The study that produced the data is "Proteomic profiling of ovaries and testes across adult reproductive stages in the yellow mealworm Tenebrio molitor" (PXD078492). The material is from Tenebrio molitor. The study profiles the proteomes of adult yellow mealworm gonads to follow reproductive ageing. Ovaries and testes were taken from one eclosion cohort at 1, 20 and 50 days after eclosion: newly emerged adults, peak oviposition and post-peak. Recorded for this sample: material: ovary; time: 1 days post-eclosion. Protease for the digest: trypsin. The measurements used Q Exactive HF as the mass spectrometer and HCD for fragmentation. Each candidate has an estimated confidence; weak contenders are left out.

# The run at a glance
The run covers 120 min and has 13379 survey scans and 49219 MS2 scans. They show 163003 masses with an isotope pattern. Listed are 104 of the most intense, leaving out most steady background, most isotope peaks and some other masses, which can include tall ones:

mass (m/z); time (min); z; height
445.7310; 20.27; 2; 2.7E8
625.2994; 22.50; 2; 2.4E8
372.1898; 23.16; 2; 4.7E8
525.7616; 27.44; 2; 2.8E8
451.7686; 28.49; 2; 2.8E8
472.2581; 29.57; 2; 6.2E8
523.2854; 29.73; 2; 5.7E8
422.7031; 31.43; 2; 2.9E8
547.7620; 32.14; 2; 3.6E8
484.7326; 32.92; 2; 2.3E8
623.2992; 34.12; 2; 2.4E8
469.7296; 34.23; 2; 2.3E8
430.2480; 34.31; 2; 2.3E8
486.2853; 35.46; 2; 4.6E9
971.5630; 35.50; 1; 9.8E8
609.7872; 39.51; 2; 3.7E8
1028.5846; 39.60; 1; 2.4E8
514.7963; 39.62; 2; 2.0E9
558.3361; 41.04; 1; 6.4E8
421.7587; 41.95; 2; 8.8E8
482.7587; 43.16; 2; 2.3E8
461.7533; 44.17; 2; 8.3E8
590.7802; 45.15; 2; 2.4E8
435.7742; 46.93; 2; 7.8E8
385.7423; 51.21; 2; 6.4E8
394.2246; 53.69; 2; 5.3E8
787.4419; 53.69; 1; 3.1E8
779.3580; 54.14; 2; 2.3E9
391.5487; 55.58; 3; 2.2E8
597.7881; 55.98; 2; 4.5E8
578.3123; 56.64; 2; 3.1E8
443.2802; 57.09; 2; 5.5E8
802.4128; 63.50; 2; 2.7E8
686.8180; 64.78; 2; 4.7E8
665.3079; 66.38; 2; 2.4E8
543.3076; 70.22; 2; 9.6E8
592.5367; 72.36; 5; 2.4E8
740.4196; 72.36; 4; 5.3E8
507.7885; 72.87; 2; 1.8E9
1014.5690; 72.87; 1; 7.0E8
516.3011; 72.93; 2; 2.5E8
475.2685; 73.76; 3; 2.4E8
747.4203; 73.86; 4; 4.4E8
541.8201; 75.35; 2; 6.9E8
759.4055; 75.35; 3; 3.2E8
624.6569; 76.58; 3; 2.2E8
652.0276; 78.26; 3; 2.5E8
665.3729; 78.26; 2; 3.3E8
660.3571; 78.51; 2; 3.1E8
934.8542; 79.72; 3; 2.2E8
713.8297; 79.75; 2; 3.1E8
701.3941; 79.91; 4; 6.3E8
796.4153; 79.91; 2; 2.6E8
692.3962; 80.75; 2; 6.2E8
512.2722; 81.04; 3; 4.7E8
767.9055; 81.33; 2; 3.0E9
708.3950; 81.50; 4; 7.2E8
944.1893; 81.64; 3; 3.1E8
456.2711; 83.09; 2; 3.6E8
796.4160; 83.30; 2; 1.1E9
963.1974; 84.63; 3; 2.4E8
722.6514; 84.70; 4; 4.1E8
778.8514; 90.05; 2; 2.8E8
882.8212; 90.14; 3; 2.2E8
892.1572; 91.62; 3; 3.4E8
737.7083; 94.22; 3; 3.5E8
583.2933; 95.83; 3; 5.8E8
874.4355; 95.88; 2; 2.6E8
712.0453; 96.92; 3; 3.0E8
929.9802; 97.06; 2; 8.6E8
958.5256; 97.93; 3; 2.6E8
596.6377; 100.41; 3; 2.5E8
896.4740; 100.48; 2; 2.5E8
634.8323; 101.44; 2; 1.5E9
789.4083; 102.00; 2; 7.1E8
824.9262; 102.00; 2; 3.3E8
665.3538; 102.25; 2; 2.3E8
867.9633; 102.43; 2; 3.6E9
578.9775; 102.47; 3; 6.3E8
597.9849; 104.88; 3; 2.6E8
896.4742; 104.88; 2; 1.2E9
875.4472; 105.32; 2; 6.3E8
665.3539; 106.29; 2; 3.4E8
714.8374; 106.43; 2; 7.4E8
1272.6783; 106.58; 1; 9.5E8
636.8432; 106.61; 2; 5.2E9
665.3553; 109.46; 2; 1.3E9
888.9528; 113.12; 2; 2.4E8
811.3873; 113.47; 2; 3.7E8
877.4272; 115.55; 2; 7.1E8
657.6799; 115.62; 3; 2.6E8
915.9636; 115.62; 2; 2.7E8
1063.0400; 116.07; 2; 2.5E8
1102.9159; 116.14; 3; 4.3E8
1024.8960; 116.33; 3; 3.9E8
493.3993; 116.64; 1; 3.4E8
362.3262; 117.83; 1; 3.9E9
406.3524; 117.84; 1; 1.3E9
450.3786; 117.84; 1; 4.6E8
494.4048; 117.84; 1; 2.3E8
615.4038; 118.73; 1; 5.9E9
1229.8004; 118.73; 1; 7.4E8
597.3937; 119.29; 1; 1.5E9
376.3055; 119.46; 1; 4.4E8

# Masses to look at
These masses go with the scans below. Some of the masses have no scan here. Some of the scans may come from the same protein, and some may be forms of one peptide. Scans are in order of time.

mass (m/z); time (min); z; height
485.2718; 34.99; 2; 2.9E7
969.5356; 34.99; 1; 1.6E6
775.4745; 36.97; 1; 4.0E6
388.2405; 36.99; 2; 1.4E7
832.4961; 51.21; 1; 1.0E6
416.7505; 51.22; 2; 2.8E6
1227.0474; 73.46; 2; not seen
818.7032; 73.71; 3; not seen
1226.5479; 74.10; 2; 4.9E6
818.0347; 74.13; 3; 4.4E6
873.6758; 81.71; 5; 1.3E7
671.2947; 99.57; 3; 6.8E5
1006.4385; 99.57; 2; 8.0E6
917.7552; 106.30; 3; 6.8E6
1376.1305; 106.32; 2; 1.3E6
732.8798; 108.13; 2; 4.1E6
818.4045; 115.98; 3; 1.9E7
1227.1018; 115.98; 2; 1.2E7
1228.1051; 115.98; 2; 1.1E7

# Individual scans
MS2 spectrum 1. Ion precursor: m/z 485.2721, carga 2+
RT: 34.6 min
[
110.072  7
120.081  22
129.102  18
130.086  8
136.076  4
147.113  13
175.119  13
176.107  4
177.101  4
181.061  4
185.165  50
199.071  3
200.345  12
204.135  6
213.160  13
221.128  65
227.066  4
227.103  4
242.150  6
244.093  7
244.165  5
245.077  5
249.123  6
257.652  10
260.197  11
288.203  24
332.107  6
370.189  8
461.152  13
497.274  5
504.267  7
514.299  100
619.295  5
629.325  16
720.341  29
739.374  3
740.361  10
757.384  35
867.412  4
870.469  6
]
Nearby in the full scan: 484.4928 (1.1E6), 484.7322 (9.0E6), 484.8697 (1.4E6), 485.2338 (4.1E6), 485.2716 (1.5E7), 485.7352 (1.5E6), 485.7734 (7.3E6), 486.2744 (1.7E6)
Possible peptides:
1. VLQDPEIR	almost certain
Matched peaks:
* 175.119 = y1
* 185.165 = a2
* 213.160 = b2
* 227.103 = internal-PE
* 242.150 = internal-LQ
* 244.093 = internal-QD
* 257.652 = y4++
* 288.203 = y2
* 370.189 = y6-H2O++
* 497.274 = y4-NH3
* 514.299 = y4
* 629.325 = y5
* 739.374 = y6-H2O
* 740.361 = y6-NH3
* 757.384 = y6
* 870.469 = y7
Probably mixed in: TFTDDEIK, 2+, precursor 484.73. Ions: y1 147.113, b2 249.123, y2 260.197, y4 504.267, y5 619.295, y6 720.341, y7 867.412

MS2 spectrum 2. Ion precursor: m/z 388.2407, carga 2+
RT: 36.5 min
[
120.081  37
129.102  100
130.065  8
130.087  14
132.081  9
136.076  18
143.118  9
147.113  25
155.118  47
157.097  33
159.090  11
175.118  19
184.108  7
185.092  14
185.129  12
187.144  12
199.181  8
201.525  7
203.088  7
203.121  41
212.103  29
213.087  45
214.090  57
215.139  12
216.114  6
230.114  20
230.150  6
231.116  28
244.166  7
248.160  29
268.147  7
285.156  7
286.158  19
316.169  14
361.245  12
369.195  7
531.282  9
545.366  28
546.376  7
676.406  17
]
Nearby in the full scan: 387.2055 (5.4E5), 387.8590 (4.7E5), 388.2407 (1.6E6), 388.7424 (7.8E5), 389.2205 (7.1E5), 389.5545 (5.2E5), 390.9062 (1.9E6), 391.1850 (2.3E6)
Possible peptides:
1. VMALITK	almost certain
Matched peaks:
* 129.102 = y1-H2O
* 130.087 = y1-NH3
* 147.113 = y1
* 203.121 = a2
* 230.150 = y2-H2O
* 231.116 = b2
* 248.160 = y2
* 316.169 = internal-MAL
* 361.245 = y3
* 545.366 = y5
* 676.406 = y6

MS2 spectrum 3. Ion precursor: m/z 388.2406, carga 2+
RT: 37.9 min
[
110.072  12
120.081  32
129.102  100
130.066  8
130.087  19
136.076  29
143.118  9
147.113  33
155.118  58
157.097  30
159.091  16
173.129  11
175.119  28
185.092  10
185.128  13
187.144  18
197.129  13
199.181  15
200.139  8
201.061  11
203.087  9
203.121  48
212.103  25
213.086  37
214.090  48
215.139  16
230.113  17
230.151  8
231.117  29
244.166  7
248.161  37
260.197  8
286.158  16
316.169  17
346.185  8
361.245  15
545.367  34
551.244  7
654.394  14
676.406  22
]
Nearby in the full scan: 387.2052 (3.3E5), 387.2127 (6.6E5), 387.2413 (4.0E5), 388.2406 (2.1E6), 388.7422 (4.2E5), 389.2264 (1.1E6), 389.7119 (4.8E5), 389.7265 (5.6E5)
The same precursor as scan 2. The peaks in common include scan 2's b2, y1, y2, y3, y5 and y6.
Possible peptides:
1. VMALITK	almost certain
Matched peaks:
* 129.102 = y1-H2O
* 130.087 = y1-NH3
* 147.113 = y1
* 203.121 = a2
* 230.151 = y2-H2O
* 231.117 = b2
* 248.161 = y2
* 316.169 = internal-MAL
* 361.245 = y3
* 545.367 = y5
* 676.406 = y6

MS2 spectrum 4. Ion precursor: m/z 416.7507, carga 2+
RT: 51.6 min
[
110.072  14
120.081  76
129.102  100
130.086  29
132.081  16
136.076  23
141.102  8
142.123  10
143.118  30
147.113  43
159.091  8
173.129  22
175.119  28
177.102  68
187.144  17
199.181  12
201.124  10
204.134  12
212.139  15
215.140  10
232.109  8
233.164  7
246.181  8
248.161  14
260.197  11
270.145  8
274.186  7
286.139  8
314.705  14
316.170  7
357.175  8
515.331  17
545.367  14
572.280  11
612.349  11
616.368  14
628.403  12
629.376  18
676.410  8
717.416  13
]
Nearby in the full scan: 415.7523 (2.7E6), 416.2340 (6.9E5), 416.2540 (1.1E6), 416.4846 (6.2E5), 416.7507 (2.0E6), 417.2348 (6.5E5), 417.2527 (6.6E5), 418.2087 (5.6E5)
Relative to scan 2, this peptide measures about 57.02 Da heavier. Recurring here: that scan's y1, y2, y5 and y6.
Possible peptides:
1. [+57.0215]-VMALITK	highly likely
Matched peaks:
* 129.102 = a1
* 130.086 = y1-NH3
* 147.113 = y1
* 248.161 = y2
* 316.170 = internal-MAL
* 545.367 = y5
* 676.410 = y6

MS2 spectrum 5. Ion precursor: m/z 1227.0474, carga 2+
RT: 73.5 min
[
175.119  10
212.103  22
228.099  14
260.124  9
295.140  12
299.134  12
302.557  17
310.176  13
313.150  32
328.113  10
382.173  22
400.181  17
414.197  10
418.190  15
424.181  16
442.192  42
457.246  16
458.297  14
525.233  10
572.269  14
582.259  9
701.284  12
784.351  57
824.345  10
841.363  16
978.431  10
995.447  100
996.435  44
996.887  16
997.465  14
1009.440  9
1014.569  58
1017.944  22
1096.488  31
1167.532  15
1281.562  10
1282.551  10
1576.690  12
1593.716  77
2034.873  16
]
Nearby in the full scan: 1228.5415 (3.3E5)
Possible peptides:
1. ASSATPNTEPNTNATPNPDDFYK selected as M+1	highly likely
Matched peaks:
* 212.103 = internal-PN
* 228.099 = b3-H2O
* 260.124 = internal-SAT
* 295.140 = internal-TPN-H2O
* 299.134 = b4-H2O
* 310.176 = y2
* 313.150 = internal-TPN
* 328.113 = internal-PDD
* 400.181 = b5-H2O
* 414.197 = internal-TPNT
* 418.190 = b5
* 424.181 = internal-PNPD
* 442.192 = internal-PNTE
* 457.246 = y3
* 572.269 = y4
* 784.351 = y6
* 841.363 = b9-H2O
* 978.431 = y8-NH3
* 995.447 = y8
* 1009.440 = y18-NH3++
* 1017.944 = y18++
* 1096.488 = y9
* 1167.532 = y10
* 1281.562 = y11
* 1576.690 = y14-NH3
* 1593.716 = y14
* 2034.873 = y18

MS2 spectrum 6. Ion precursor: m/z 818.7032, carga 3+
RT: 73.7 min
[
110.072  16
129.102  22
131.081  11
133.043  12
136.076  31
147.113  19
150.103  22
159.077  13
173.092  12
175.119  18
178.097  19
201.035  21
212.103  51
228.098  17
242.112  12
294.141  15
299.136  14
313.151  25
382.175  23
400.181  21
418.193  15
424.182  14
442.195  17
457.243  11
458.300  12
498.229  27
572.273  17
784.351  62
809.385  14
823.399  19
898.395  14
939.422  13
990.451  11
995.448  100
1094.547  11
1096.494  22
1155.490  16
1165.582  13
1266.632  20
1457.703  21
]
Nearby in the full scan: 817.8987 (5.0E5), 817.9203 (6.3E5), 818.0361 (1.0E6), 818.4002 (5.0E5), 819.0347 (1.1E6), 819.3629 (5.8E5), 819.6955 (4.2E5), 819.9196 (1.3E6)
Possible peptides:
1. ASSATPNTEPNTNATPNPDDFYK selected as M+2	highly likely
Matched peaks:
* 129.102 = y1-H2O
* 131.081 = a2
* 136.076 = immonium Y
* 147.113 = y1
* 159.077 = b2
* 173.092 = internal-AT
* 212.103 = internal-PN
* 228.098 = b3-H2O
* 299.136 = b4-H2O
* 313.151 = internal-TPN
* 400.181 = b5-H2O
* 418.193 = b5
* 424.182 = internal-PNPD
* 442.195 = internal-PNTE
* 457.243 = y3
* 498.229 = y8++
* 572.273 = y4
* 784.351 = y6
* 898.395 = y7
* 995.448 = y8
* 1096.494 = y9

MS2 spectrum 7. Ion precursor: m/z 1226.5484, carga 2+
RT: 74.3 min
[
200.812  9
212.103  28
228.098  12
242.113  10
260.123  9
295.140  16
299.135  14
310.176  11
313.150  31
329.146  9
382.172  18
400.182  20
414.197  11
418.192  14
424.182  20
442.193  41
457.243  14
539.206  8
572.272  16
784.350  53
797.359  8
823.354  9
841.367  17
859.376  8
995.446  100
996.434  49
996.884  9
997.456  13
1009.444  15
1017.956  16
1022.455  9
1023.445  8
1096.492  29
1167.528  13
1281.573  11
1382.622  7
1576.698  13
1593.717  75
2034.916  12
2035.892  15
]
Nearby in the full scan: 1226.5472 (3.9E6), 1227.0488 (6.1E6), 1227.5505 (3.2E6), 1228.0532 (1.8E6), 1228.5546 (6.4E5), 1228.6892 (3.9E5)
Possible peptides:
1. ASSATPNTEPNTNATPNPDDFYK	almost certain
Matched peaks:
* 212.103 = internal-PN
* 228.098 = b3-H2O
* 242.113 = internal-SAT-H2O
* 260.123 = internal-SAT
* 295.140 = internal-TPN-H2O
* 299.135 = b4-H2O
* 310.176 = y2
* 313.150 = internal-TPN
* 400.182 = b5-H2O
* 414.197 = internal-TPNT
* 418.192 = b5
* 424.182 = internal-PNPD
* 442.193 = internal-PNTE
* 457.243 = y3
* 539.206 = internal-PNPDD
* 572.272 = y4
* 784.350 = y6
* 797.359 = y14++
* 841.367 = b9-H2O
* 859.376 = b9
* 995.446 = y8
* 1009.444 = y18-NH3++
* 1017.956 = y18++
* 1096.492 = y9
* 1167.528 = y10
* 1281.573 = y11
* 1382.622 = y12
* 1576.698 = y14-NH3
* 1593.717 = y14
* 2034.916 = y18

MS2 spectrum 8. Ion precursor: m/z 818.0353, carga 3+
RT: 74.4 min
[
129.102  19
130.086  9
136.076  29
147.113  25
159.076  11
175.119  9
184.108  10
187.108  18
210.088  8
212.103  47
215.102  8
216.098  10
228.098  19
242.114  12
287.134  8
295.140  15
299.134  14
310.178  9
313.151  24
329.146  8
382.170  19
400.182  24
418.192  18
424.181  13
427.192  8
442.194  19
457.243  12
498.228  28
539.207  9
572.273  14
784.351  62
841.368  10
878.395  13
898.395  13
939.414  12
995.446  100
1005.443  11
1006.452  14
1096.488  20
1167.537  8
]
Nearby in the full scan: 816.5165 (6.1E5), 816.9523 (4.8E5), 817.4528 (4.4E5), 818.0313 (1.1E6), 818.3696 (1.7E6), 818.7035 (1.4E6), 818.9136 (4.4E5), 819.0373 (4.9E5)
The same neutral mass as scan 7, at another charge and at about the same time. Recurring here: that scan's b5, y2, y3, y4, y6, y8, y9 and y10.
Possible peptides:
1. ASSATPNTEPNTNATPNPDDFYK	almost certain
Matched peaks:
* 129.102 = y1-H2O
* 130.086 = y1-NH3
* 136.076 = immonium Y
* 147.113 = y1
* 159.076 = b2
* 184.108 = internal-PN-CO
* 212.103 = internal-PN
* 216.098 = internal-NT
* 228.098 = b3-H2O
* 287.134 = internal-TNA
* 295.140 = internal-TPN-H2O
* 299.134 = b4-H2O
* 310.178 = y2
* 313.151 = internal-TPN
* 400.182 = b5-H2O
* 418.192 = b5
* 424.181 = internal-PNPD
* 427.192 = internal-PNTN
* 442.194 = internal-PNTE
* 457.243 = y3
* 498.228 = y8++
* 539.207 = internal-PNPDD
* 572.273 = y4
* 784.351 = y6
* 841.368 = b9-H2O
* 898.395 = y7
* 939.414 = b10-NH3
* 995.446 = y8
* 1096.488 = y9
* 1167.537 = y10

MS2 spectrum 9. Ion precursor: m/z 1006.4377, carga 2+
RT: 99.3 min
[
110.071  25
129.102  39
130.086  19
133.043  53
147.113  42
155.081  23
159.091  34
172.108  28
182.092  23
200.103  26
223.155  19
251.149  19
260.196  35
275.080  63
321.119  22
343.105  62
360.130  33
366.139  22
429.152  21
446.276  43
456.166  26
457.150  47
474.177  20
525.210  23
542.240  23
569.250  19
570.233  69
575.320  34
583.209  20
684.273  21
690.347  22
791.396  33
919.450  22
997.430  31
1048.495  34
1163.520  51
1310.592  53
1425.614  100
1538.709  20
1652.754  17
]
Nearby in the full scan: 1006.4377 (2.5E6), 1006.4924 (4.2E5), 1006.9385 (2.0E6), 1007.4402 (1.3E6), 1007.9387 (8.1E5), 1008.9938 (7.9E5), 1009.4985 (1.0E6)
Possible peptides:
1. QAC[+57.0215]NIDFDEQTDEWLK	almost certain
Matched peaks:
* 129.102 = y1-H2O
* 130.086 = y1-NH3
* 133.043 = immonium C(cam)
* 147.113 = y1
* 159.091 = immonium W
* 172.108 = a2
* 182.092 = b2-H2O
* 200.103 = b2
* 260.196 = y2
* 275.080 = internal-C[+57.0215]N
* 343.105 = b3-NH3
* 360.130 = b3
* 446.276 = y3
* 456.166 = b4-H2O
* 457.150 = b4-NH3
* 474.177 = b4
* 569.250 = b5-H2O
* 570.233 = b5-NH3
* 575.320 = y4
* 684.273 = b6-H2O
* 690.347 = y5
* 791.396 = y6
* 919.450 = y7
* 997.430 = precursor-H2O++
* 1048.495 = y8
* 1163.520 = y9
* 1310.592 = y10
* 1425.614 = y11
* 1538.709 = y12
* 1652.754 = y13

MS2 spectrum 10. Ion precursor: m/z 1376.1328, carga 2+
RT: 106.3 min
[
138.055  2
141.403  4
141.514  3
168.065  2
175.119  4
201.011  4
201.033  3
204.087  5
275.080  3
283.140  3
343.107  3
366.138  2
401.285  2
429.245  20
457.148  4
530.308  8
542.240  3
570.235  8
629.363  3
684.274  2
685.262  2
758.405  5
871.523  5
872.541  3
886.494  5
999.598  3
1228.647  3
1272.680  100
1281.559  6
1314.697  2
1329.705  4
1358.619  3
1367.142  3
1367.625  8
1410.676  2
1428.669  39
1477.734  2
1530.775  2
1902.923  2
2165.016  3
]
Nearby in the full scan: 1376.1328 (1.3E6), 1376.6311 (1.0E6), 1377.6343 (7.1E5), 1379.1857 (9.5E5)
Against scan 9, the neutral mass is about 739.39 Da heavier. Moved by the same mass: that scan's y1 to 886.494 (y8 here), y2 to 999.598 (y9 here), y4 to 1314.697 (y11 here), y6 to 1530.775 (y13 here), y9 to 1902.923 (y16 here).
Possible peptides:
1. QAC[+57.0215]NIDFDEQTDEWLKEVTPNAK	highly likely
Matched peaks:
* 283.140 = internal-PNA
* 343.107 = b3-NH3
* 429.245 = y4
* 457.148 = b4-NH3
* 570.235 = b5-NH3
* 629.363 = y6
* 684.274 = b6-H2O
* 685.262 = b6-NH3
* 758.405 = y7
* 886.494 = y8
* 999.598 = y9
* 1314.697 = y11
* 1367.142 = precursor-H2O++
* 1367.625 = precursor-NH3++
* 1530.775 = y13
* 1902.923 = y16
* 2165.016 = y18

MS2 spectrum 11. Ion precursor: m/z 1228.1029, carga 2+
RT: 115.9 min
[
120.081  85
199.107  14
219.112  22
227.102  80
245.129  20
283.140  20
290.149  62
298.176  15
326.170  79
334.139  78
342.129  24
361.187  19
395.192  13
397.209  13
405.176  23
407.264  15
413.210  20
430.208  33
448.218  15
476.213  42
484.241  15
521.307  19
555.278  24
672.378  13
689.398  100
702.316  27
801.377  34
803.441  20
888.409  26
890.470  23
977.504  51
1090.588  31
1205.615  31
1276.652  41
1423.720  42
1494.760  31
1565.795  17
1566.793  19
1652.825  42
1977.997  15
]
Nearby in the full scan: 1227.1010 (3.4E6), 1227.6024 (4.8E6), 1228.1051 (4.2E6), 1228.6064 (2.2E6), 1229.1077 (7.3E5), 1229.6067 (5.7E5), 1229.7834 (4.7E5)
Possible peptides:
1. AAFADPEVSAAFADISSNPANFIK selected as M+2	almost certain
Matched peaks:
* 120.081 = immonium F
* 199.107 = internal-PE-CO
* 219.112 = internal-AF
* 227.102 = internal-PE
* 283.140 = internal-NPA
* 290.149 = b3
* 326.170 = internal-PEV
* 334.139 = internal-FAD
* 342.129 = internal-DPE
* 361.187 = b4
* 405.176 = internal-AFAD
* 407.264 = y3
* 430.208 = internal-PANF
* 448.218 = a5
* 476.213 = b5
* 484.241 = internal-PEVSA
* 521.307 = y4
* 555.278 = internal-PEVSAA
* 672.378 = y6-NH3
* 689.398 = y6
* 801.377 = b8
* 803.441 = y7
* 888.409 = b9
* 890.470 = y8
* 977.504 = y9
* 1090.588 = y10
* 1205.615 = y11
* 1276.652 = y12
* 1423.720 = y13
* 1494.760 = y14
* 1565.795 = y15
* 1566.793 = y15 13C
* 1652.825 = y16
* 1977.997 = y19

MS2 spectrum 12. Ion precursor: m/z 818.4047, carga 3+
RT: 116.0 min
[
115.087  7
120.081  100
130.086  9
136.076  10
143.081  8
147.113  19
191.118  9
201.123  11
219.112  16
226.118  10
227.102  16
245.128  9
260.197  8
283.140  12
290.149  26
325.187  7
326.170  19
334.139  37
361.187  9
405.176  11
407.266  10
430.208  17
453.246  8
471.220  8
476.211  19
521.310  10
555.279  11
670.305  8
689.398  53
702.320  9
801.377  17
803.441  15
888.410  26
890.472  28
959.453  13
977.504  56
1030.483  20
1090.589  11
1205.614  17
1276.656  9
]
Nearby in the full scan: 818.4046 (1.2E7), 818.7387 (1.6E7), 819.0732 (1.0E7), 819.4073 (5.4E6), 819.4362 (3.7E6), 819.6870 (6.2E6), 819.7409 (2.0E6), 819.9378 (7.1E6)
Possible peptides:
1. AAFADPEVSAAFADISSNPANFIK	almost certain
Matched peaks:
* 115.087 = a2
* 120.081 = immonium F
* 130.086 = y1-NH3
* 143.081 = b2
* 147.113 = y1
* 191.118 = internal-AF-CO
* 201.123 = internal-IS
* 219.112 = internal-AF
* 227.102 = internal-PE
* 260.197 = y2
* 283.140 = internal-NPA
* 290.149 = b3
* 326.170 = internal-PEV
* 334.139 = internal-FAD
* 361.187 = b4
* 405.176 = internal-AFAD
* 407.266 = y3
* 430.208 = internal-PANF
* 476.211 = b5
* 521.310 = y4
* 555.279 = internal-PEVSAA
* 689.398 = y6
* 801.377 = b8
* 803.441 = y7
* 888.410 = b9
* 890.472 = y8
* 959.453 = b10
* 977.504 = y9
* 1030.483 = b11
* 1090.589 = y10
* 1205.614 = y11
* 1276.656 = y12

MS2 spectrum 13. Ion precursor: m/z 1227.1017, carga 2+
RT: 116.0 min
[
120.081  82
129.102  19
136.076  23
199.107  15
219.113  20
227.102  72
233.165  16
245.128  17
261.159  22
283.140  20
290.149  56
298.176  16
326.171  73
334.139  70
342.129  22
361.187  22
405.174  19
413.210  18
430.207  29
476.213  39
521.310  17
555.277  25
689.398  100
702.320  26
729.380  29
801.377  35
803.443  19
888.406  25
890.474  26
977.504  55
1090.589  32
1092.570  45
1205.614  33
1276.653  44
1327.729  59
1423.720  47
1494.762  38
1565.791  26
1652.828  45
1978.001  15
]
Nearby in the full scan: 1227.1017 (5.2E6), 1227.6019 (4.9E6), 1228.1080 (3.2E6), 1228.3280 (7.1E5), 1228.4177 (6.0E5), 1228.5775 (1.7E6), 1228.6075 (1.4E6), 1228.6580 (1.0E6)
Same neutral mass as scan 12, at another charge and at about the same time. Shared peaks include scan 12's y4, y6, y7, y8, y9, y10, y11 and y12.
Possible peptides:
1. AAFADPEVSAAFADISSNPANFIK	almost certain
Matched peaks:
* 120.081 = immonium F
* 129.102 = y1-H2O
* 199.107 = internal-PE-CO
* 219.113 = internal-AF
* 227.102 = internal-PE
* 233.165 = internal-FI-CO
* 261.159 = internal-FI
* 283.140 = internal-NPA
* 290.149 = b3
* 326.171 = internal-PEV
* 334.139 = internal-FAD
* 342.129 = internal-DPE
* 361.187 = b4
* 405.174 = internal-AFAD
* 430.207 = internal-PANF
* 476.213 = b5
* 521.310 = y4
* 555.277 = internal-PEVSAA
* 689.398 = y6
* 801.377 = b8
* 803.443 = y7
* 888.406 = b9
* 890.474 = y8
* 977.504 = y9
* 1090.589 = y10
* 1205.614 = y11
* 1276.653 = y12
* 1423.720 = y13
* 1494.762 = y14
* 1565.791 = y15
* 1652.828 = y16
* 1978.001 = y19

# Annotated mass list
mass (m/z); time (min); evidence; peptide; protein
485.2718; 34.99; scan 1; VLQDPEIR; STI1 domain-containing protein (A0A8J6HP52)
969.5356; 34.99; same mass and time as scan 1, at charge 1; VLQDPEIR; STI1 domain-containing protein (A0A8J6HP52)
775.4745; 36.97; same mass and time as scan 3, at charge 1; VMALITK; STI1 domain-containing protein (A0A8J6HP52)
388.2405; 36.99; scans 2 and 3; VMALITK; STI1 domain-containing protein (A0A8J6HP52)
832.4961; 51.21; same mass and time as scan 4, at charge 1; [+57.0215]-VMALITK; STI1 domain-containing protein (A0A8J6HP52)
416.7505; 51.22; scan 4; [+57.0215]-VMALITK; STI1 domain-containing protein (A0A8J6HP52)
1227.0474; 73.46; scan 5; ASSATPNTEPNTNATPNPDDFYK selected as M+1; STI1 domain-containing protein (A0A8J6HP52)
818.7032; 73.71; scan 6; ASSATPNTEPNTNATPNPDDFYK selected as M+2; STI1 domain-containing protein (A0A8J6HP52)
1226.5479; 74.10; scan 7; ASSATPNTEPNTNATPNPDDFYK; STI1 domain-containing protein (A0A8J6HP52)
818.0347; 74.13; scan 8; ASSATPNTEPNTNATPNPDDFYK; STI1 domain-containing protein (A0A8J6HP52)
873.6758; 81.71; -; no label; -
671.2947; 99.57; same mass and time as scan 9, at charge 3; QAC[+57.0215]NIDFDEQTDEWLK; STI1 domain-containing protein (A0A8J6HP52)
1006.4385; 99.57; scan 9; QAC[+57.0215]NIDFDEQTDEWLK; STI1 domain-containing protein (A0A8J6HP52)
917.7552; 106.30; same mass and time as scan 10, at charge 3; QAC[+57.0215]NIDFDEQTDEWLKEVTPNAK; STI1 domain-containing protein (A0A8J6HP52)
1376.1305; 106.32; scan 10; QAC[+57.0215]NIDFDEQTDEWLKEVTPNAK; STI1 domain-containing protein (A0A8J6HP52)
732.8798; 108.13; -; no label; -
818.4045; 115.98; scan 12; AAFADPEVSAAFADISSNPANFIK; STI1 domain-containing protein (A0A8J6HP52)
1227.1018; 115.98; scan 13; AAFADPEVSAAFADISSNPANFIK; STI1 domain-containing protein (A0A8J6HP52)
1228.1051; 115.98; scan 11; AAFADPEVSAAFADISSNPANFIK selected as M+2; STI1 domain-containing protein (A0A8J6HP52)

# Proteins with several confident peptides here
- Scans 1, 2, 3, 4, 5, 6, 7, 8, 9, 10, 11, 12 and 13: 6 peptides of STI1 domain-containing protein (GEV33_003896, A0A8J6HP52). These scans cover residues 203-225, 260-314 and 321-327 of its 375 residues.